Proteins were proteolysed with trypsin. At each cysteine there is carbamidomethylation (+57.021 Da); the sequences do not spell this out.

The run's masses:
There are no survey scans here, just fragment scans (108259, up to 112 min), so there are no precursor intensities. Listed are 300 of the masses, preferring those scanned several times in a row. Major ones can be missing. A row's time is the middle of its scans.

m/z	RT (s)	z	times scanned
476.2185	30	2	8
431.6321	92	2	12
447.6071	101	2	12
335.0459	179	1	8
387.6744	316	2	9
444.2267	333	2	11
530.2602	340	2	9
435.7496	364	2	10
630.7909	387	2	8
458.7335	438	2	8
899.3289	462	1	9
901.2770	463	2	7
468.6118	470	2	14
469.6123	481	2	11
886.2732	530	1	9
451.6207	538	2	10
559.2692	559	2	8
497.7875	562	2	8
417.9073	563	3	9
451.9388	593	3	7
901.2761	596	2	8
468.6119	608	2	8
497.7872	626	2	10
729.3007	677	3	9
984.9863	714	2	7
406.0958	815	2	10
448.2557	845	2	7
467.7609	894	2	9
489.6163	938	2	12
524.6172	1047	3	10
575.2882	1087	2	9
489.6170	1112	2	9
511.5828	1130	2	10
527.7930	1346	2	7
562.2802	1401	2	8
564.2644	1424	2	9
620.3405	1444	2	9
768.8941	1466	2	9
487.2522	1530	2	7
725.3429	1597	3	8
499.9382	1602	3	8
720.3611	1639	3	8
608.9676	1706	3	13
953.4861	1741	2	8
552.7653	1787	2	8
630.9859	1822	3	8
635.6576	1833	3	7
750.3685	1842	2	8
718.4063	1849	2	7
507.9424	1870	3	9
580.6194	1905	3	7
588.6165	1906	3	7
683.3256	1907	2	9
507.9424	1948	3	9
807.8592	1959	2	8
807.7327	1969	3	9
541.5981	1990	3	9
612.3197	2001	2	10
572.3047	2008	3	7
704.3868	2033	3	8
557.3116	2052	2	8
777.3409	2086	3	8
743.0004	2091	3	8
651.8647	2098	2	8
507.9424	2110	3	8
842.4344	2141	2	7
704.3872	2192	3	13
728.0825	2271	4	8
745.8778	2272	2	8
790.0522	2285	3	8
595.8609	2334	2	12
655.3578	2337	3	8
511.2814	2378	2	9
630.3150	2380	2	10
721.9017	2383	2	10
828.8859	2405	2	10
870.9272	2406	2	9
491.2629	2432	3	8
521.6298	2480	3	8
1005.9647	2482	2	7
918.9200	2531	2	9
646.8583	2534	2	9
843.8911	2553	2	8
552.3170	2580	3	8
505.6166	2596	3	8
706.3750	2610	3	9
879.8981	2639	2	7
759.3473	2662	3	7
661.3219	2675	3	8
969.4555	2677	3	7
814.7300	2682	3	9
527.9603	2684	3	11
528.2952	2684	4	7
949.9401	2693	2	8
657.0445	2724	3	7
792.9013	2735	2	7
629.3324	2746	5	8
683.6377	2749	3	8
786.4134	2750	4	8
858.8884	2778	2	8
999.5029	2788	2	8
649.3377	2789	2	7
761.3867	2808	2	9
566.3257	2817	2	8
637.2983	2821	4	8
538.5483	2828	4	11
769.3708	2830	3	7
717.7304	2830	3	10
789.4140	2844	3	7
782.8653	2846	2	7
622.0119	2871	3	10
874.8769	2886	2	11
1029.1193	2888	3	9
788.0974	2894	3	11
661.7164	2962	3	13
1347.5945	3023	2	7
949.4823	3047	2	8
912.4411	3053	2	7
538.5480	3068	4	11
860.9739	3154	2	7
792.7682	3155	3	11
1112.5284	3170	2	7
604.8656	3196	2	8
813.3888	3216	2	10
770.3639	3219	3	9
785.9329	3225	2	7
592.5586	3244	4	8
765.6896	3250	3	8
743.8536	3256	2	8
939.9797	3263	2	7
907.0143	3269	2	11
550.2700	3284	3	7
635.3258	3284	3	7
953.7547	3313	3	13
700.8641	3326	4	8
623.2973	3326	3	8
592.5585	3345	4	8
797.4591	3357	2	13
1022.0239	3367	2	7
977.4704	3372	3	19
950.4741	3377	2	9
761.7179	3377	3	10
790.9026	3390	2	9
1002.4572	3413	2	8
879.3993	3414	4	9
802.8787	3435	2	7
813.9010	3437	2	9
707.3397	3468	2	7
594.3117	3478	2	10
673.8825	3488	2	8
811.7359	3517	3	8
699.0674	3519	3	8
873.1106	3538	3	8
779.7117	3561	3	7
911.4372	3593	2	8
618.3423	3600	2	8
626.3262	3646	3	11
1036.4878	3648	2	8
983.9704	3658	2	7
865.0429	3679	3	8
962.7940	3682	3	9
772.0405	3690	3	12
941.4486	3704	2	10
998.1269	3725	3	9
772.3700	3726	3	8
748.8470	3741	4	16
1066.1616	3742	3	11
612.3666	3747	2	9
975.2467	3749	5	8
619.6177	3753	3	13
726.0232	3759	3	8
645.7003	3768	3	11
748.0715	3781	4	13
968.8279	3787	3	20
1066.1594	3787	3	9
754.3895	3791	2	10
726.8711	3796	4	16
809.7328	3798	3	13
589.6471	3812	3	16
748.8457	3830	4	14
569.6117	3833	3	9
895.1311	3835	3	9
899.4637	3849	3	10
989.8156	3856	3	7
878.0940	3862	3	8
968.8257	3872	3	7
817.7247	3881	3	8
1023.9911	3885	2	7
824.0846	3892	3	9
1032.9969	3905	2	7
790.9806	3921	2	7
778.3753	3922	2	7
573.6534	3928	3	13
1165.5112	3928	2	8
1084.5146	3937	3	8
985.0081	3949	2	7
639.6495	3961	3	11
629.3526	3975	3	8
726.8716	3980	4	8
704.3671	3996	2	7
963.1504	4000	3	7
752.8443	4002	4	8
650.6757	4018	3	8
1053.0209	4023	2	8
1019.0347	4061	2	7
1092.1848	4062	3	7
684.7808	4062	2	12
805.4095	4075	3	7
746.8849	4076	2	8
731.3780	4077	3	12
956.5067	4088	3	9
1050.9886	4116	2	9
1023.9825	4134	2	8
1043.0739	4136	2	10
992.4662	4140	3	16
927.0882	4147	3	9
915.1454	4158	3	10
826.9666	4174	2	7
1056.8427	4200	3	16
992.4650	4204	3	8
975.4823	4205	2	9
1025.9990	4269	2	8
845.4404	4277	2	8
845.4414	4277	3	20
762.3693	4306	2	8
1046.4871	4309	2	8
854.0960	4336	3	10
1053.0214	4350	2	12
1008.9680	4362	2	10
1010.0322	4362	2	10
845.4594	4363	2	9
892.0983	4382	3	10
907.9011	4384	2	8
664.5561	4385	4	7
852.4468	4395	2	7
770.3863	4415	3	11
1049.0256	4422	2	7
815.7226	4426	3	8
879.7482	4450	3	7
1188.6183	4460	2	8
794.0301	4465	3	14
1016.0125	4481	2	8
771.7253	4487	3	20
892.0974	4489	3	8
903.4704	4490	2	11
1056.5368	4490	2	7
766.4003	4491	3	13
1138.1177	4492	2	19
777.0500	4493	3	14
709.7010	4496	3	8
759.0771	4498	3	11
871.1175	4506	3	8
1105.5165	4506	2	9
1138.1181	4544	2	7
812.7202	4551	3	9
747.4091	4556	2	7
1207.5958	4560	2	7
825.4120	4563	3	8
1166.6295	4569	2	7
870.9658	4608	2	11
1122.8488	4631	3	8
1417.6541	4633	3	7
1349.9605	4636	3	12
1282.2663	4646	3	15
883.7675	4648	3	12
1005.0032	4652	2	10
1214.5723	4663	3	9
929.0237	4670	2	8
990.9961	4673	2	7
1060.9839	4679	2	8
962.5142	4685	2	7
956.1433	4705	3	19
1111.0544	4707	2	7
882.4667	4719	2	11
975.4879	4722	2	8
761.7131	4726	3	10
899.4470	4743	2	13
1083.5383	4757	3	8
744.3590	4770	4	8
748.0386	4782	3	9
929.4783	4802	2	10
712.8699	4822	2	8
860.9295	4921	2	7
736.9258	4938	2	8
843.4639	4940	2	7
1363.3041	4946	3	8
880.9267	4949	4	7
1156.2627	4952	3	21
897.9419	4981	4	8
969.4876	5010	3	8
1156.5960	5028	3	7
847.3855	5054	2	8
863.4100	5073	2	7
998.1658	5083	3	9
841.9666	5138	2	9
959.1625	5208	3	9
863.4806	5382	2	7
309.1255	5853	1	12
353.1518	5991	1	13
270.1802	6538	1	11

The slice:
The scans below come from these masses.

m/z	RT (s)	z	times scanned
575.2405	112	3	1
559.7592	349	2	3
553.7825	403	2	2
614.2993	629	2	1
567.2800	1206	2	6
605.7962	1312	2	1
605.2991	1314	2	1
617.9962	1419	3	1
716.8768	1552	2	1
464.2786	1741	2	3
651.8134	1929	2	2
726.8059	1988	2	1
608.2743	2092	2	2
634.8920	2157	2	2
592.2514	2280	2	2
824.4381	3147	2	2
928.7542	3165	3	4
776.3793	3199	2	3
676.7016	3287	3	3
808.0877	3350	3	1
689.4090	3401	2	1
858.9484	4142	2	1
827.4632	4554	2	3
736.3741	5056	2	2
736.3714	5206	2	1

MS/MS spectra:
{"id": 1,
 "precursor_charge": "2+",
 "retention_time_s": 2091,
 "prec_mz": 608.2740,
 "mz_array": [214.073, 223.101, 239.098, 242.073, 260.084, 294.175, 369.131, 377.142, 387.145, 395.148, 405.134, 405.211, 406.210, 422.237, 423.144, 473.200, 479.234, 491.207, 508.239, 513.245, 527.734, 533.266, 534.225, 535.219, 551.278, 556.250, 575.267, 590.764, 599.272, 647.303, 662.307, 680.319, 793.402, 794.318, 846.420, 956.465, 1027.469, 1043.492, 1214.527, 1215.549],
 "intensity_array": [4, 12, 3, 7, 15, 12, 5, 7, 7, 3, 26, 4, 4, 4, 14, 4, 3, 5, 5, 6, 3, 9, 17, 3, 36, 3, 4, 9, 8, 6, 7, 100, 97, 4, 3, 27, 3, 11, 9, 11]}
Best match: DGSYLEEQFK
Chance of being right: 99%
Marked peaks: 294.175: y2, 422.237: y3, 551.278: y4, 680.319: y5, 793.402: y6, 956.465: y7, 1043.492: y8, 260.084: b3, 423.144: b4, 794.318: b7, 405.211: y3-NH3, 533.266: y4-H2O, 662.307: y5-H2O, 513.245: y8-H2O 2+, 242.073: b3-H2O, 405.134: b4-H2O, 599.272: precursor-H2O 2+, 1215.549: precursor, 387.145: internal-EEQ

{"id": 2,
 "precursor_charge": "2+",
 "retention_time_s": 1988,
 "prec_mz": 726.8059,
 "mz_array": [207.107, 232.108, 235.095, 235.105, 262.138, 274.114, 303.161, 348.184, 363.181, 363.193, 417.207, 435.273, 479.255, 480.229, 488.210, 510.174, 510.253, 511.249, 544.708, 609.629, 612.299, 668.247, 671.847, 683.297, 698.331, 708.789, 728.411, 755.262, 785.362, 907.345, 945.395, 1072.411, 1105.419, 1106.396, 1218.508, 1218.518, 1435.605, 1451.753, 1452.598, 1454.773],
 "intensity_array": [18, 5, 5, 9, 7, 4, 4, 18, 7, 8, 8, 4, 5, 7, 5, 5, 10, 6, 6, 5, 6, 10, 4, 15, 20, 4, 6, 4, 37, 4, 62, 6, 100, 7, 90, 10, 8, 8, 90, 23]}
Best match: SFICCSSTFTDK
Chance of being right: 99%
Marked peaks: 262.138: y2, 363.181: y3, 510.253: y4, 698.331: y6, 785.362: y7, 945.395: y8, 1105.419: y9, 1218.508: y10, 683.297: y11 2+, 235.105: b2, 348.184: b3, 668.247: b5, 544.708: y9-NH3 2+, 1072.411: b9-H2O, 1452.598: precursor

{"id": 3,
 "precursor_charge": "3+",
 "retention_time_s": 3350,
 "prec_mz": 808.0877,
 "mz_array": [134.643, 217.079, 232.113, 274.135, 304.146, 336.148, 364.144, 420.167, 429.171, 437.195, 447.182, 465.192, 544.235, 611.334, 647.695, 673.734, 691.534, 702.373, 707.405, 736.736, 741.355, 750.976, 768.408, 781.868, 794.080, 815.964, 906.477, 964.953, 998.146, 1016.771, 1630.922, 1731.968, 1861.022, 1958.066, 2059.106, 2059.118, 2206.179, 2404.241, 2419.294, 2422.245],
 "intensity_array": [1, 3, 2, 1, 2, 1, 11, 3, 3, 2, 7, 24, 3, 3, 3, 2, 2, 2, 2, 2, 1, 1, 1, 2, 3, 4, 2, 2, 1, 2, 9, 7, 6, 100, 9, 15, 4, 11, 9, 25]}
Best match: TDFTPETPVLTPIRDHAAELAK
Chance of being right: 90%
Marked peaks: 1630.922: y15, 815.964: y15 2+, 1731.968: y16, 1861.022: y17, 1958.066: y18, 2059.118: y19, 2206.179: y20, 217.079: b2, 364.144: b3, 465.192: b4, 447.182: b4-H2O, 544.235: b5-H2O, 2422.245: precursor

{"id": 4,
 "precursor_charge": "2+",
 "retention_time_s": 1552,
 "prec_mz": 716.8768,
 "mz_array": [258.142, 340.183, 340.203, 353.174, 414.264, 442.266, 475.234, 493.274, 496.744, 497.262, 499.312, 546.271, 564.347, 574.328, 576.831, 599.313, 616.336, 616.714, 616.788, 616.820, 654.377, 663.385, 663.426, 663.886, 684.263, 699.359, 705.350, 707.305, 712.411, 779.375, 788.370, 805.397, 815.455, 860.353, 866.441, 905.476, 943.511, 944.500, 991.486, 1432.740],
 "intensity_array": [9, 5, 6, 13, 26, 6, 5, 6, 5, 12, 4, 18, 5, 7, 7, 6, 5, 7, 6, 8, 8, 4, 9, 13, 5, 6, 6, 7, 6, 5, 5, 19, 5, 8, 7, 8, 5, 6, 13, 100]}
Best match: SIGALSVTGTAHYR
Chance of being right: 90%
Marked peaks: 475.234: y3, 546.271: y4, 805.397: y7, 991.486: y9, 616.820: y12 2+, 258.142: b3, 442.266: b5, 788.370: y7-NH3, 414.264: a5, 1432.740: precursor

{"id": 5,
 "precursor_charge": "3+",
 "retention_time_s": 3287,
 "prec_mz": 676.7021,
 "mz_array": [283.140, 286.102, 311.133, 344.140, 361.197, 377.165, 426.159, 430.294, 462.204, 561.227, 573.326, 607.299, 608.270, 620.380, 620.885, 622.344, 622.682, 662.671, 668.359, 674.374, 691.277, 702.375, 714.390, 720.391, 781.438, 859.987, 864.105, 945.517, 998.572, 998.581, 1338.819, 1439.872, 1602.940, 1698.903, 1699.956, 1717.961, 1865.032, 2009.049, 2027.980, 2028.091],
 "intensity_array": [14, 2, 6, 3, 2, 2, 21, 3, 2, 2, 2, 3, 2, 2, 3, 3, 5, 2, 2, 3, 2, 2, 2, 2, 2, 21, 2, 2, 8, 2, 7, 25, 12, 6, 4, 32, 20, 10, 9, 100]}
Best match: YFDYTVKLPVKEDVIAK
Chance of being right: 99%
Marked peaks: 430.294: y4, 674.374: y6, 998.581: y9, 620.380: y11 2+, 1338.819: y12, 1439.872: y13, 1602.940: y14, 1717.961: y15, 573.326: y15 3+, 1865.032: y16, 622.344: y16 3+, 311.133: b2, 426.159: b3, 1699.956: y15-H2O, 283.140: a2, 2028.091: precursor, 344.140: internal-EDV, 668.359: internal-PVKEDV, 620.885: y11 2+ isotope, 622.682: y16 3+ isotope

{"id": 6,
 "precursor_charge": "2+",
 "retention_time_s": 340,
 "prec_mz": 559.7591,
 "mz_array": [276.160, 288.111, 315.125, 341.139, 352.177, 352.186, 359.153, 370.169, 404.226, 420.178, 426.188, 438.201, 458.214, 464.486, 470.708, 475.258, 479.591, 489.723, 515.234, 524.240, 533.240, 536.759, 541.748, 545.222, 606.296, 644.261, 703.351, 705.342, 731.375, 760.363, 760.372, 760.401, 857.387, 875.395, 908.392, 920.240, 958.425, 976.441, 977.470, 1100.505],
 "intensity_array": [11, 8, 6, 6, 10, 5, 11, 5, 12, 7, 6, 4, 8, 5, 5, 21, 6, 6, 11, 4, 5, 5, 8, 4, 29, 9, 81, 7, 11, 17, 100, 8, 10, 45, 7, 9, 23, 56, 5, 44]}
Best match: AATDGPMAQTR
Chance of being right: 99%
Marked peaks: 276.160: y2, 404.226: y3, 475.258: y4, 606.296: y5, 703.351: y6, 352.177: y6 2+, 760.372: y7, 875.395: y8, 438.201: y8 2+, 976.441: y9, 524.240: y10 2+, 359.153: b4, 644.261: b7, 857.387: y8-H2O, 958.425: y9-H2O, 515.234: y10-H2O 2+, 341.139: b4-H2O

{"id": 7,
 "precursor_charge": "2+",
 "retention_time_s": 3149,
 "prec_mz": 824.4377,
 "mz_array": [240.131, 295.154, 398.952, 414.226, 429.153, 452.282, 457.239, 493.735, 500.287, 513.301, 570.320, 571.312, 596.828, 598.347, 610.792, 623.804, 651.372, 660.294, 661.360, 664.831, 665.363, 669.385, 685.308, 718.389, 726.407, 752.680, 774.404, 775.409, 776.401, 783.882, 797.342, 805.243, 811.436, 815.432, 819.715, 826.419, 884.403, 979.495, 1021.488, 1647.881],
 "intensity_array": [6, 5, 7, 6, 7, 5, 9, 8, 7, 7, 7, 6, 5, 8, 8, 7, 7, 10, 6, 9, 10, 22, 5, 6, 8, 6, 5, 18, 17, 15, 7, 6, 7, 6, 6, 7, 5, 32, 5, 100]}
Best match: TGAAGVLVGFGGGAVSATR
Chance of being right: 90%
Marked peaks: 661.360: y7, 718.389: y8, 775.409: y9, 979.495: y11, 457.239: b6, 570.320: b7, 669.385: b8, 726.407: b9, 665.363: y15-H2O 2+, 651.372: b8-H2O, 815.432: precursor-H2O 2+, 1647.881: precursor

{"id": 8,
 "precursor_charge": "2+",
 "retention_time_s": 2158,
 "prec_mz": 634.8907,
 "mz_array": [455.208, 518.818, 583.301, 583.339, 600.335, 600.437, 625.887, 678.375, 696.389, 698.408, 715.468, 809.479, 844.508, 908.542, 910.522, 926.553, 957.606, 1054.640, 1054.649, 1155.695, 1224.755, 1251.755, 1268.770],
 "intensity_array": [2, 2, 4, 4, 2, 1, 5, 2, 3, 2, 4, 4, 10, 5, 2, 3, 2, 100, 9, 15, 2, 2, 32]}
Best match: LTPLEDKIIVK
Chance of being right: 99%
Marked peaks: 600.437: y5, 715.468: y6, 844.508: y7, 1054.649: y9, 1155.695: y10, 910.522: b8, 518.818: y9-H2O 2+, 625.887: precursor-H2O 2+, 1268.770: precursor, 696.389: internal-PLEDKI

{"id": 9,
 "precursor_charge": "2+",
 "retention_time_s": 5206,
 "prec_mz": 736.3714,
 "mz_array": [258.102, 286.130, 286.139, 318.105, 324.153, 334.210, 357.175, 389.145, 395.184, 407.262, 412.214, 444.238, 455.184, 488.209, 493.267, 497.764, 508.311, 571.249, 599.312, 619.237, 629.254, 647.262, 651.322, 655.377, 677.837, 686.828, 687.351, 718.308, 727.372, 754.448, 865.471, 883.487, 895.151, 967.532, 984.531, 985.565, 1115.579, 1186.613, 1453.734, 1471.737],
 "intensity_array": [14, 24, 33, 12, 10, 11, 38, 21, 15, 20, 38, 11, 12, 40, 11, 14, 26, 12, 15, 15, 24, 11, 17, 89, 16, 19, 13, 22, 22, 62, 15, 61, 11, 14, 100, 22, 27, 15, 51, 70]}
Best match: VADAMTEVFTLFK
Chance of being right: 50%
Also possible: VADAMTEVFTIFK [50%]
The I/L forms fit the peaks equally well.
Marked peaks, assuming the first: 407.262: y3, 508.311: y4, 655.377: y5, 754.448: y6, 883.487: y7, 984.531: y8, 1115.579: y9, 1186.613: y10, 651.322: y11 2+, 286.139: b3, 357.175: b4, 488.209: b5, 718.308: b7, 865.471: y7-H2O, 677.837: y12-H2O 2+, 571.249: b6-H2O, 727.372: precursor-H2O 2+, 1471.737: precursor, 389.145: internal-ADAM

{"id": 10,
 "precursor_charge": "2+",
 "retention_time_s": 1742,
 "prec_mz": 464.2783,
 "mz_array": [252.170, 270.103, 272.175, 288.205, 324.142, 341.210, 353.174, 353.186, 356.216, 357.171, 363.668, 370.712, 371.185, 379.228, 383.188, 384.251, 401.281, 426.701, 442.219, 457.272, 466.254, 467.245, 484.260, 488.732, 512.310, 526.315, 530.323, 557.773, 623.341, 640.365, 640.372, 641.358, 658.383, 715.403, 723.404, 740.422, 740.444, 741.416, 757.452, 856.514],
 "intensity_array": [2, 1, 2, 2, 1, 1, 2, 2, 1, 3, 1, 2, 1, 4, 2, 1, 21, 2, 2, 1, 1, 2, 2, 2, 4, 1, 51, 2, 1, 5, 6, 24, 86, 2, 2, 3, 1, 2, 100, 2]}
Best match: AVVQELIR
Chance of being right: 99%
Marked peaks: 288.205: y2, 401.281: y3, 530.323: y4, 658.383: y5, 757.452: y6, 379.228: y6 2+, 856.514: y7, 640.365: b6, 384.251: y3-NH3, 512.310: y4-H2O, 640.372: y5-H2O, 641.358: y5-NH3, 740.422: y6-NH3, 370.712: y6-NH3 2+, 252.170: b3-H2O, 623.341: b6-NH3, 356.216: internal-ELI, 357.171: internal-VQE

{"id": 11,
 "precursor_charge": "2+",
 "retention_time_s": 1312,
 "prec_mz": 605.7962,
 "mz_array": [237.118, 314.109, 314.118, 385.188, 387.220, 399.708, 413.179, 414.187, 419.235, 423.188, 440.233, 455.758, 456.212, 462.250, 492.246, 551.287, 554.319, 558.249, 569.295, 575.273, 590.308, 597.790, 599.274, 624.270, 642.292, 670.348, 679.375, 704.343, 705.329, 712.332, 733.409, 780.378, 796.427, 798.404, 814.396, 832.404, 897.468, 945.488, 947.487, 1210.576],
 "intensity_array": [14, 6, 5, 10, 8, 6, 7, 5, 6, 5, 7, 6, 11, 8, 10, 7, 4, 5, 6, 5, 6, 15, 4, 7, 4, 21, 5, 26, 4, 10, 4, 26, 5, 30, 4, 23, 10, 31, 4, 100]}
Best match: TYIQNQVMGR isolated at M+1
Chance of being right: 45%
Also possible: TYLQNQVMGR isolated at M+1 [45%]
The I/L forms fit the peaks equally well.
Marked peaks, assuming the first: 462.250: y4, 590.308: y5, 704.343: y6, 832.404: y7, 945.488: y8, 237.118: a2

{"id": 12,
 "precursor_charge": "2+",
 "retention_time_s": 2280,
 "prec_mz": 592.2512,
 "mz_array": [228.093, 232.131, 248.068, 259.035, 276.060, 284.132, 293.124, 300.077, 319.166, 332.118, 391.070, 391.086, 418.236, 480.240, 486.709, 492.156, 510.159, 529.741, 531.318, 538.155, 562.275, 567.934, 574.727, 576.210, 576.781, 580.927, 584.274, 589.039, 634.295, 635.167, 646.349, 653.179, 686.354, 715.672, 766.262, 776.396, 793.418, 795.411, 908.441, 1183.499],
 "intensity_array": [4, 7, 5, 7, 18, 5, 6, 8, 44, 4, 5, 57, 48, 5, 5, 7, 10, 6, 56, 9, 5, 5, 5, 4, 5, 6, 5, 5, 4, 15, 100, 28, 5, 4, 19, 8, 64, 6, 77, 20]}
Best match: DCDFDLVSGR
Chance of being right: 99%
Marked peaks: 319.166: y3, 418.236: y4, 531.318: y5, 646.349: y6, 793.418: y7, 908.441: y8, 276.060: b2, 391.086: b3, 538.155: b4, 653.179: b5, 766.262: b6, 776.396: y7-NH3, 635.167: b5-H2O, 248.068: a2, 510.159: a4

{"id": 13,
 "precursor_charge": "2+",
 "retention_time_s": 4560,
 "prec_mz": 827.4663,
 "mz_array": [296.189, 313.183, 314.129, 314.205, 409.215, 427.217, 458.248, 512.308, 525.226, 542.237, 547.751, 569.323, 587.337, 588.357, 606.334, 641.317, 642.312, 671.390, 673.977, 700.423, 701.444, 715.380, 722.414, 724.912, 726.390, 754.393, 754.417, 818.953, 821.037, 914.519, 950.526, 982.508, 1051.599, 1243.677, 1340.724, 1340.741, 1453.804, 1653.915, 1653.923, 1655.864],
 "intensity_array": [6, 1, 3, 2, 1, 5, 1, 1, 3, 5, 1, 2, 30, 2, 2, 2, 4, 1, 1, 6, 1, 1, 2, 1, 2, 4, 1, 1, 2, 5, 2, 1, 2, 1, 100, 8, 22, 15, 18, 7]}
Best match: VTIPTDLDVIPETLK
Chance of being right: 99%
Marked peaks: 587.337: y5, 700.423: y6, 914.519: y8, 1243.677: y11, 1340.724: y12, 1453.804: y13, 314.205: b3, 512.308: b5, 569.323: y5-H2O, 722.414: b7-H2O, 818.953: precursor-NH3 2+, 1653.923: precursor, 427.217: internal-IPTD, 641.317: internal-PTDLDV

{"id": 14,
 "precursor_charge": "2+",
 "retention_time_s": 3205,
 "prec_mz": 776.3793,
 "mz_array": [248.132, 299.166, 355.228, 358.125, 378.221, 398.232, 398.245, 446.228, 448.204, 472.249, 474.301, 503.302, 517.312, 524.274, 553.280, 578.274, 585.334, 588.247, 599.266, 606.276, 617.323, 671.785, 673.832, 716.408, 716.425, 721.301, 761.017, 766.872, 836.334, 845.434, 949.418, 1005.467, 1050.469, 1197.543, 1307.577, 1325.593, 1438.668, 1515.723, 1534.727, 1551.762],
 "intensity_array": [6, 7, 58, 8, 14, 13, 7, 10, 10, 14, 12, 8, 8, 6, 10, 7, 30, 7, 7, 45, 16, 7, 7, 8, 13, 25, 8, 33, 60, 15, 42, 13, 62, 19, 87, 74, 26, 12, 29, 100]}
Best match: LLQFTLDDGTGTDR
Chance of being right: 99%
Marked peaks: 448.204: y4, 606.276: y6, 721.301: y7, 836.334: y8, 949.418: y9, 1050.469: y10, 1197.543: y11, 599.266: y11 2+, 1325.593: y12, 1438.668: y13, 355.228: b3, 716.425: b6, 1307.577: y12-H2O, 585.334: b5-H2O

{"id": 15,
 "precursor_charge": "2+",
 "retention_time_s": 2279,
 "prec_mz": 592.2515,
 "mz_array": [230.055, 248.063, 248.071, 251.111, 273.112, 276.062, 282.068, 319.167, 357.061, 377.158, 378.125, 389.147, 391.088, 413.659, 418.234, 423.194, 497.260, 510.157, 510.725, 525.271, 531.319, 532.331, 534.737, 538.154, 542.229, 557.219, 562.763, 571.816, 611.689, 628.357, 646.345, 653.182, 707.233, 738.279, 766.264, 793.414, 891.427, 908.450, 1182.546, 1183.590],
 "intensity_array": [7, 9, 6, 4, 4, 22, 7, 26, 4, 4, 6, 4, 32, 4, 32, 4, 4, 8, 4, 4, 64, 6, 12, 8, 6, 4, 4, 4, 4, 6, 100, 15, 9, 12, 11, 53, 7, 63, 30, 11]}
Same precursor as scan 12 and at about the same time. The peaks in common include scan 12's b4, b5, b6, y3, y4, y5, y6 and y7.
Best match: DCDFDLVSGR
Chance of being right: 99%
Marked peaks: 319.167: y3, 418.234: y4, 531.319: y5, 646.345: y6, 793.414: y7, 534.737: y9 2+, 276.062: b2, 391.088: b3, 538.154: b4, 653.182: b5, 766.264: b6, 248.071: a2, 510.157: a4, 378.125: internal-DFD

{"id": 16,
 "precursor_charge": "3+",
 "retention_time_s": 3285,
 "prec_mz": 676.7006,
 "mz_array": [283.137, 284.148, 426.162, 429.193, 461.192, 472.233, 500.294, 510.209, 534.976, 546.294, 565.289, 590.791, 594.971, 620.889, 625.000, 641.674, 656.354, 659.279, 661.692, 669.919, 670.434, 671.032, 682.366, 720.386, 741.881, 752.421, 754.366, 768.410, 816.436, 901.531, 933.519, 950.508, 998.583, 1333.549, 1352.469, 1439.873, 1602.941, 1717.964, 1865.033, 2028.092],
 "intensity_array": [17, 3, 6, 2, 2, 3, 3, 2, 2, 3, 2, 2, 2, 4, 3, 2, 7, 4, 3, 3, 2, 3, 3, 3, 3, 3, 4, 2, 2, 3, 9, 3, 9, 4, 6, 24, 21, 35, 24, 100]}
The same precursor as scan 5 and at about the same time. Shared peaks include scan 5's b3, y9, y13, y14, y15 and y16.
Best match: YFDYTVKLPVKEDVIAK
Chance of being right: 90%
Marked peaks: 901.531: y8, 998.583: y9, 669.919: y12 2+, 1439.873: y13, 1602.941: y14, 1717.964: y15, 1865.033: y16, 426.162: b3, 656.354: y6-H2O, 671.032: precursor-NH3 3+, 2028.092: precursor

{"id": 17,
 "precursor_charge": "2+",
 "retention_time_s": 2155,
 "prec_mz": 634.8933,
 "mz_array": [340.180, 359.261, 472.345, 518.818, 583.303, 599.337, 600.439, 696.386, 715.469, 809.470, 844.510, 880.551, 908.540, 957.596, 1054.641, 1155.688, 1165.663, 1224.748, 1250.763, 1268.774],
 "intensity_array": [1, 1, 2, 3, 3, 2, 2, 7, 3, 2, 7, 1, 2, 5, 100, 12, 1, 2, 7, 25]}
The same precursor as scan 8 and at about the same time. The peaks in common include scan 8's y5, y6, y7, y9 and y10.
Best match: LTPLEDKIIVK
Chance of being right: 99%
Marked peaks: 359.261: y3, 472.345: y4, 600.439: y5, 715.469: y6, 844.510: y7, 957.596: y8, 1054.641: y9, 1155.688: y10, 518.818: y9-H2O 2+, 1268.774: precursor, 583.303: internal-PLEDK, 696.386: internal-PLEDKI

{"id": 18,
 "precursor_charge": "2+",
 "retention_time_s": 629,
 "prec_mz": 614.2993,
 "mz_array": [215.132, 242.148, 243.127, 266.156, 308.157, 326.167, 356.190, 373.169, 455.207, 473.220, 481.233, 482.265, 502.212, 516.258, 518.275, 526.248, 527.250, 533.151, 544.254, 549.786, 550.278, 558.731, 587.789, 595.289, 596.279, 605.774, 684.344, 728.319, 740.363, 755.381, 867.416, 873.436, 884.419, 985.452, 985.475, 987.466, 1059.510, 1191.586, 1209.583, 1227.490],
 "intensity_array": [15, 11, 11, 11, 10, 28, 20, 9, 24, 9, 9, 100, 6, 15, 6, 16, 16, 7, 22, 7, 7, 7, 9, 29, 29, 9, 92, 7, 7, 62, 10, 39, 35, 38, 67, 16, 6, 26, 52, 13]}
Best match: EITEAAMPTHK
Chance of being right: 99%
Marked peaks: 482.265: y4, 684.344: y6, 755.381: y7, 884.419: y8, 985.475: y9, 549.786: y10 2+, 243.127: b2, 473.220: b4, 544.254: b5, 266.156: y2-H2O, 595.289: y5-H2O, 596.279: y5-NH3, 867.416: y8-NH3, 326.167: b3-H2O, 455.207: b4-H2O, 526.248: b5-H2O, 728.319: b7-H2O, 516.258: a5, 373.169: internal-TEAA

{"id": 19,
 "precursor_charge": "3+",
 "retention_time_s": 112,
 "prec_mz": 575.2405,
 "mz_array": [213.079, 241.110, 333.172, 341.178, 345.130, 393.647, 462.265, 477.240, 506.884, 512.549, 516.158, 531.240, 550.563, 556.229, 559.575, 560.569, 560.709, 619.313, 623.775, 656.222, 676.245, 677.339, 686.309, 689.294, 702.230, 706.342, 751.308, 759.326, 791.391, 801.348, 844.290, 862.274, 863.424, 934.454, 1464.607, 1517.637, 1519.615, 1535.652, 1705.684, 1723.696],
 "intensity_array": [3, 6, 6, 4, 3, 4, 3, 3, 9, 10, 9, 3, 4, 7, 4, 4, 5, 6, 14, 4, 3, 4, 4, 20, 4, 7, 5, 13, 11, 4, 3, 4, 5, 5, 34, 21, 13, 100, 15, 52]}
Best match: unassigned

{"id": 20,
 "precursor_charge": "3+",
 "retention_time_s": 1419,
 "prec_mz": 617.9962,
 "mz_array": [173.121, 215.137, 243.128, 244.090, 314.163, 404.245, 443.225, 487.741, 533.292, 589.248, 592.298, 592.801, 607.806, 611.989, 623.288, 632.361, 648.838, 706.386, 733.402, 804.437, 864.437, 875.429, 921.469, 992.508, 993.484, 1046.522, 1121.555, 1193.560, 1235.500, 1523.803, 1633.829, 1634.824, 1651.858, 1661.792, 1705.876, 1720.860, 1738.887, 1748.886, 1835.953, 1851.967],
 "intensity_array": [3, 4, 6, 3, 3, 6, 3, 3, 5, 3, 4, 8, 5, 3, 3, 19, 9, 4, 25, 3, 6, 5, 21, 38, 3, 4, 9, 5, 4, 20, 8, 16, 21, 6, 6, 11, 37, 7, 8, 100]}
Best match: LSQNLLHDNQRPAFAK
Chance of being right: 99%
Marked peaks: 1046.522: y9, 592.298: y10 2+, 648.838: y11 2+, 1523.803: y13, 1651.858: y14, 1738.887: y15, 443.225: b4, 921.469: b8, 1634.824: b14, 1705.876: b15, 1633.829: y14-H2O, 1720.860: y15-H2O, 611.989: precursor-H2O 3+, 1851.967: precursor

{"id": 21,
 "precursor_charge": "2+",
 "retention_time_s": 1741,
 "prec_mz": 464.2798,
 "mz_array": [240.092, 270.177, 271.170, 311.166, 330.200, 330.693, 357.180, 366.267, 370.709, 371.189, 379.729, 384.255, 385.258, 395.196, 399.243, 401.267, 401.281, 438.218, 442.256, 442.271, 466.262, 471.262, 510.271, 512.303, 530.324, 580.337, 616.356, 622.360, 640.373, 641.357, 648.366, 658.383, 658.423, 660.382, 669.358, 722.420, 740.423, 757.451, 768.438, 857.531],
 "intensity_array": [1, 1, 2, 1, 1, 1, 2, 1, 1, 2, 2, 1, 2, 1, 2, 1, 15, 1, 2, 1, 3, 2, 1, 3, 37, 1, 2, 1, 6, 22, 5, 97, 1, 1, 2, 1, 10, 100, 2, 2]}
The same precursor as scan 10 and at about the same time. The peaks in common include that scan's b6, y3, y4, y5 and y6.
Best match: AVVQELIR
Chance of being right: 99%
Marked peaks: 401.281: y3, 530.324: y4, 658.383: y5, 757.451: y6, 270.177: b3, 640.373: b6, 271.170: y2-NH3, 384.255: y3-NH3, 641.357: y5-NH3, 740.423: y6-NH3, 370.709: y6-NH3 2+, 622.360: b6-H2O, 371.189: internal-QEL

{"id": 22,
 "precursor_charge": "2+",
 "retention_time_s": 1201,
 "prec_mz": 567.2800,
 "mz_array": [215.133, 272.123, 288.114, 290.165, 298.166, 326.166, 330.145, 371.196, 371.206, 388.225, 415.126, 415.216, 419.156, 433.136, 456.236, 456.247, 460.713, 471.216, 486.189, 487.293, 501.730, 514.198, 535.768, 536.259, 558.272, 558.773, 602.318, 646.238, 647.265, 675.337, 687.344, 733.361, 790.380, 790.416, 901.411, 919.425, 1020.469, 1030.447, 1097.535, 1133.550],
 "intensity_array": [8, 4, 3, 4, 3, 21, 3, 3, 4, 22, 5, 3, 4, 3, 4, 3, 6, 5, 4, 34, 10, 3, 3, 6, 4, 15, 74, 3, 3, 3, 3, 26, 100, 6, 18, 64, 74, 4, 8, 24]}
Best match: ITEGMDVVNR
Chance of being right: 99%
Marked peaks: 388.225: y3, 487.293: y4, 602.318: y5, 733.361: y6, 790.380: y7, 919.425: y8, 1020.469: y9, 215.133: b2, 647.265: b6, 371.206: y3-NH3, 901.411: y8-H2O, 501.730: y9-H2O 2+, 326.166: b3-H2O, 558.272: precursor-H2O 2+, 558.773: precursor-NH3 2+, 1133.550: precursor, 419.156: internal-TEGM, 433.136: internal-EGMD

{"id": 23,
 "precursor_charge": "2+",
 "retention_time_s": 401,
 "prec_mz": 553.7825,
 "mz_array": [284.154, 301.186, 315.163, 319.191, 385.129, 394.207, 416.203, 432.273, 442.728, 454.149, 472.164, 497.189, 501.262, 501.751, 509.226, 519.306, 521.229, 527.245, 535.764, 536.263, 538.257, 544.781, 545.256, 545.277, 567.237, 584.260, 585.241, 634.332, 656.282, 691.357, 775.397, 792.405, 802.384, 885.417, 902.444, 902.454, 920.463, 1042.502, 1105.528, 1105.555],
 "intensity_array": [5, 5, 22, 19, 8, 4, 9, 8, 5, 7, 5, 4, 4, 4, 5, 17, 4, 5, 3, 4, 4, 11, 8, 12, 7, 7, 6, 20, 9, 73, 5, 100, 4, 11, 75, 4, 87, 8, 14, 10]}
Best match: SVQTGDSLATK
Chance of being right: 99%
Marked peaks: 319.191: y3, 432.273: y4, 519.306: y5, 634.332: y6, 691.357: y7, 792.405: y8, 920.463: y9, 315.163: b3, 416.203: b4, 301.186: y3-H2O, 902.454: y9-H2O, 501.262: y10-H2O 2+, 501.751: y10-NH3 2+, 544.781: precursor-H2O 2+, 545.277: precursor-NH3 2+

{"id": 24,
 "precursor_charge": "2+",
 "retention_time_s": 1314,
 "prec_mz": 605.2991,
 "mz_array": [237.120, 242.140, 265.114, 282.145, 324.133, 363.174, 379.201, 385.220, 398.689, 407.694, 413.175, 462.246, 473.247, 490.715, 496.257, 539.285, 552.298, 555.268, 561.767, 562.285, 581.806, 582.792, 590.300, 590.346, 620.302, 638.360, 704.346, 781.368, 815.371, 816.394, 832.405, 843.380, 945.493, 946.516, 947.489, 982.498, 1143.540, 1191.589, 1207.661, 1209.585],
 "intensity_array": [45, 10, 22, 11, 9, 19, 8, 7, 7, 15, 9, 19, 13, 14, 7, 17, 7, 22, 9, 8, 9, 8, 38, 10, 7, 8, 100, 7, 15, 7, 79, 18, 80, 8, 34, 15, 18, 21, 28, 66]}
Best match: TYIQNQVMGR
Chance of being right: 50%
Also possible: TYLQNQVMGR [50%]
The I/L forms fit the peaks equally well.
Marked peaks, assuming the first: 363.174: y3, 462.246: y4, 590.300: y5, 704.346: y6, 832.405: y7, 945.493: y8, 473.247: y8 2+, 265.114: b2, 620.302: b5, 815.371: y7-NH3, 237.120: a2

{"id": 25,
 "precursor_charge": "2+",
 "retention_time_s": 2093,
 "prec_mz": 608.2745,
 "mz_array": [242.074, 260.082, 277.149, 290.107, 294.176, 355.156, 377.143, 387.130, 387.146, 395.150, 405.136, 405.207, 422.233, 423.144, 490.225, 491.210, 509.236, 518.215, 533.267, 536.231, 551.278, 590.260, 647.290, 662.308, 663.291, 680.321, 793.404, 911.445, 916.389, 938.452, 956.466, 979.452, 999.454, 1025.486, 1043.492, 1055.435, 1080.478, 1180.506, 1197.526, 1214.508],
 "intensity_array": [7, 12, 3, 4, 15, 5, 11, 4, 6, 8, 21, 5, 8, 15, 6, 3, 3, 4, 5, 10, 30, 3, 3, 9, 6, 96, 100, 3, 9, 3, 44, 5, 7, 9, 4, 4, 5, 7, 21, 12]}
The same precursor as scan 1 and at about the same time. Shared peaks include scan 1's b4, y2, y3, y4, y5, y6, y7 and y8.
Best match: DGSYLEEQFK
Chance of being right: 99%
Marked peaks: 294.176: y2, 422.233: y3, 551.278: y4, 680.321: y5, 793.404: y6, 956.466: y7, 1043.492: y8, 260.082: b3, 423.144: b4, 536.231: b5, 277.149: y2-NH3, 405.207: y3-NH3, 533.267: y4-H2O, 662.308: y5-H2O, 663.291: y5-NH3, 938.452: y7-H2O, 1025.486: y8-H2O, 242.074: b3-H2O, 405.136: b4-H2O, 518.215: b5-H2O, 395.150: a4, 387.146: internal-EEQ

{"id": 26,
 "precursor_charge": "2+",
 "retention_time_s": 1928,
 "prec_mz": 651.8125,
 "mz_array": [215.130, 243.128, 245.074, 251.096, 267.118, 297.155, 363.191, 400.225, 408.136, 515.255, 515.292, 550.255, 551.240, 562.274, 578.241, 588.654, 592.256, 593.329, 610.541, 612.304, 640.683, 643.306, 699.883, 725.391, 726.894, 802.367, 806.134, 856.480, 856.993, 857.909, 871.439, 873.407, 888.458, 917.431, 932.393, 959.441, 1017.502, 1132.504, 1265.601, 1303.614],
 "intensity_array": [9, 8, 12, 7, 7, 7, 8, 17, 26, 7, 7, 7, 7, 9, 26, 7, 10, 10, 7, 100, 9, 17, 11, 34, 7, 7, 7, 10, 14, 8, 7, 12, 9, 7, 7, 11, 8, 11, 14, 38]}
Best match: AVDEYIPDPQR
Chance of being right: 99%
Marked peaks: 400.225: y3, 515.255: y4, 612.304: y5, 725.391: y6, 888.458: y7, 1017.502: y8, 578.241: b5, 871.439: y7-NH3, 643.306: precursor-NH3 2+, 245.074: internal-DE, 408.136: internal-DEY

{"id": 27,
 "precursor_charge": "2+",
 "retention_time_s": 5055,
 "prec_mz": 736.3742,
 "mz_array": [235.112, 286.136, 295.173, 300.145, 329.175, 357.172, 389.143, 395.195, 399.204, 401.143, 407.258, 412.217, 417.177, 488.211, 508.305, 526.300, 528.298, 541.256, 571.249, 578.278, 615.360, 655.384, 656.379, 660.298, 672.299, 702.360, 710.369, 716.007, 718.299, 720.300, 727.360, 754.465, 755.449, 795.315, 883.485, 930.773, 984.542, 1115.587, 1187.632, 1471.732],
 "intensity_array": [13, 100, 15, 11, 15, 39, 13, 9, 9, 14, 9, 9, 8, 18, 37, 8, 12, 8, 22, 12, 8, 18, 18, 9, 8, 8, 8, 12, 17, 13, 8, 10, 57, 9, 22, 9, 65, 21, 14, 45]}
Best match: VADAMTEVFTLFK
Chance of being right: 50%
Also possible: VADAMTEVFTIFK [50%]
The I/L forms fit the peaks equally well.
Marked peaks, assuming the first: 407.258: y3, 508.305: y4, 655.384: y5, 883.485: y7, 984.542: y8, 1115.587: y9, 286.136: b3, 357.172: b4, 488.211: b5, 718.299: b7, 571.249: b6-H2O, 329.175: a4, 727.360: precursor-H2O 2+, 1471.732: precursor, 389.143: internal-ADAM

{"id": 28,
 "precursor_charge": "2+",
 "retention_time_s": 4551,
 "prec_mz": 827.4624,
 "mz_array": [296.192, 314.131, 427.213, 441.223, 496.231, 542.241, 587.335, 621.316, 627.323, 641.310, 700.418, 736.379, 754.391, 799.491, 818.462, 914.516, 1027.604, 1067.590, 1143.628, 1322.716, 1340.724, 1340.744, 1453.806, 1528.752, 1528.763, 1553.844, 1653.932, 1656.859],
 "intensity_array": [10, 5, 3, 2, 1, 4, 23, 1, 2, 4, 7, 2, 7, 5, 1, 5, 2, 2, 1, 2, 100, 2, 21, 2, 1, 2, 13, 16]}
The same precursor as scan 13 and at about the same time. Shared peaks include scan 13's y5, y6, y8, y12 and y13.
Best match: VTIPTDLDVIPETLK
Chance of being right: 99%
Marked peaks: 587.335: y5, 700.418: y6, 799.491: y7, 914.516: y8, 1027.604: y9, 1340.724: y12, 1453.806: y13, 627.323: b6, 1067.590: b10, 1322.716: y12-H2O, 296.192: b3-H2O, 818.462: precursor-H2O 2+, 314.131: internal-PTD, 427.213: internal-IPTD, 542.241: internal-PTDLD, 641.310: internal-PTDLDV

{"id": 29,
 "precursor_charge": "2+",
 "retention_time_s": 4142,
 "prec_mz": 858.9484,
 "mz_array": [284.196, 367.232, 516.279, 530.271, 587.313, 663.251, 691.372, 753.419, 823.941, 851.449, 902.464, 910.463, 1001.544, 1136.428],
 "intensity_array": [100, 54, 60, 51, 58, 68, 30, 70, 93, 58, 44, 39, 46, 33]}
Best match: AIVTMAEVVEHLYNK
Chance of being right: 85%
Marked peaks: 902.464: y7, 1001.544: y8, 284.196: b3, 516.279: b5, 587.313: b6, 367.232: b4-H2O

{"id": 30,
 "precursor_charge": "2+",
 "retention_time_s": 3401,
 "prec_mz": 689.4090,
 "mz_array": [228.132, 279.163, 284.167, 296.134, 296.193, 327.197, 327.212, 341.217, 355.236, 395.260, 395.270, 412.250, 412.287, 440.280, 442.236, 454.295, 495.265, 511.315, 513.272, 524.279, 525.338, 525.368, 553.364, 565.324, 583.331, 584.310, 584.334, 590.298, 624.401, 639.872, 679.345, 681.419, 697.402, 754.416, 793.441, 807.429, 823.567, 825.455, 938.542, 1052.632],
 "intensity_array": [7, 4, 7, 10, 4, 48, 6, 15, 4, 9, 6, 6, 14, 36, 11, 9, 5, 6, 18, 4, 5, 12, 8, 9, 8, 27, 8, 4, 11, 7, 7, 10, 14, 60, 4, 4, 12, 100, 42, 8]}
Best match: VLNILAGIAASAHK
Chance of being right: 99%
Marked peaks: 284.167: y2, 442.236: y4, 513.272: y5, 584.310: y6, 697.402: y7, 754.416: y8, 825.455: y9, 938.542: y10, 583.331: y12 2+, 639.872: y13 2+, 327.197: b3, 440.280: b4, 553.364: b5, 624.401: b6, 681.419: b7, 495.265: y5-H2O, 807.429: y9-H2O, 412.287: a4, 525.368: a5, 228.132: internal-LN, 296.134: internal-SAH, 341.217: internal-LNI, 412.250: internal-NILA, 454.295: internal-LNIL

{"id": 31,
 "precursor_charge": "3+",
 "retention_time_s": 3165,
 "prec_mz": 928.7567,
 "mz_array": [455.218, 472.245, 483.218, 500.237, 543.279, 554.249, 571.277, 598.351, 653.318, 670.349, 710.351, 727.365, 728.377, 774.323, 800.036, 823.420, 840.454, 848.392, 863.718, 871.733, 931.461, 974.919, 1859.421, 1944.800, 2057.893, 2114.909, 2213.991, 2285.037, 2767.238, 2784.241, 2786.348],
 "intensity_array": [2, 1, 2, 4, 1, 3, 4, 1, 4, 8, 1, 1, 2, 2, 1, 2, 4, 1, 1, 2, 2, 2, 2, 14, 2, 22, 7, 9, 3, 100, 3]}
Best match: GNASGLAVGLPDGQMGNSEVGHMNMGAGR
Chance of being right: 60%
Marked peaks: 774.323: y15 2+, 1944.800: y19, 2057.893: y20, 2114.909: y21, 2213.991: y22, 2285.037: y23, 871.733: y27 3+, 500.237: b6, 571.277: b7, 670.349: b8, 727.365: b9, 840.454: b10, 483.218: b6-NH3, 554.249: b7-NH3, 653.318: b8-NH3, 710.351: b9-NH3, 823.420: b10-NH3, 2784.241: precursor

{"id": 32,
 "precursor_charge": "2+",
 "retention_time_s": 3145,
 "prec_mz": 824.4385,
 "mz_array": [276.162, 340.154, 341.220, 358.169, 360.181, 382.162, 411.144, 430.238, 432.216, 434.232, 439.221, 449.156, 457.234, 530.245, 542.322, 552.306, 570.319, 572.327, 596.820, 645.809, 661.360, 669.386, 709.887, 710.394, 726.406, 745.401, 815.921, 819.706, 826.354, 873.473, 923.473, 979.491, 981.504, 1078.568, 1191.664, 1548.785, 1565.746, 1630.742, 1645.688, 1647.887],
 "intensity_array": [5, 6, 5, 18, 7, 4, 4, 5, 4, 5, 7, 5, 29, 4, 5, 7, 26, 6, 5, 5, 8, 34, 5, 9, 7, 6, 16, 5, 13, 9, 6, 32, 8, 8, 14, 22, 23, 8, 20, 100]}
Same precursor as scan 7 and at about the same time. Recurring here: scan 7's b6, b7, b8, b9, y7 and y11.
Best match: TGAAGVLVGFGGGAVSATR
Chance of being right: 99%
Marked peaks: 276.162: y2, 434.232: y4, 661.360: y7, 979.491: y11, 1078.568: y12, 709.887: y16 2+, 745.401: y17 2+, 358.169: b5, 457.234: b6, 570.319: b7, 669.386: b8, 726.406: b9, 873.473: b10, 340.154: b5-H2O, 439.221: b6-H2O, 552.306: b7-H2O, 542.322: a7, 815.921: precursor-NH3 2+

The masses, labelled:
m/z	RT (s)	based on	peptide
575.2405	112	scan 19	unknown
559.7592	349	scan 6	AATDGPMAQTR
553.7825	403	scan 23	SVQTGDSLATK
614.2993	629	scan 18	EITEAAMPTHK
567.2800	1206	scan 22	ITEGMDVVNR
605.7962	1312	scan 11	TYIQNQVMGR isolated at M+1 (I or L uncertain)
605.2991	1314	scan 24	TYIQNQVMGR (I or L uncertain)
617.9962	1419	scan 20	LSQNLLHDNQRPAFAK
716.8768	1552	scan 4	SIGALSVTGTAHYR
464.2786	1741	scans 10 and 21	AVVQELIR
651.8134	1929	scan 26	AVDEYIPDPQR
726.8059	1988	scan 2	SFICCSSTFTDK
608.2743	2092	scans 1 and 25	DGSYLEEQFK
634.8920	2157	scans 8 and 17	LTPLEDKIIVK
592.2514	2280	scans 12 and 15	DCDFDLVSGR
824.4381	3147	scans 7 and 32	TGAAGVLVGFGGGAVSATR
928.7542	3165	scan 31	GNASGLAVGLPDGQMGNSEVGHMNMGAGR (uncertain)
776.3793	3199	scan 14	LLQFTLDDGTGTDR
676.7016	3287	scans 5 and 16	YFDYTVKLPVKEDVIAK
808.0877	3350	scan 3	TDFTPETPVLTPIRDHAAELAK
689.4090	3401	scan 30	VLNILAGIAASAHK
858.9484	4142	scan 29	AIVTMAEVVEHLYNK
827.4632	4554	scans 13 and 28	VTIPTDLDVIPETLK
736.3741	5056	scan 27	VADAMTEVFTLFK (I or L uncertain)
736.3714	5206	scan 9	VADAMTEVFTLFK (I or L uncertain)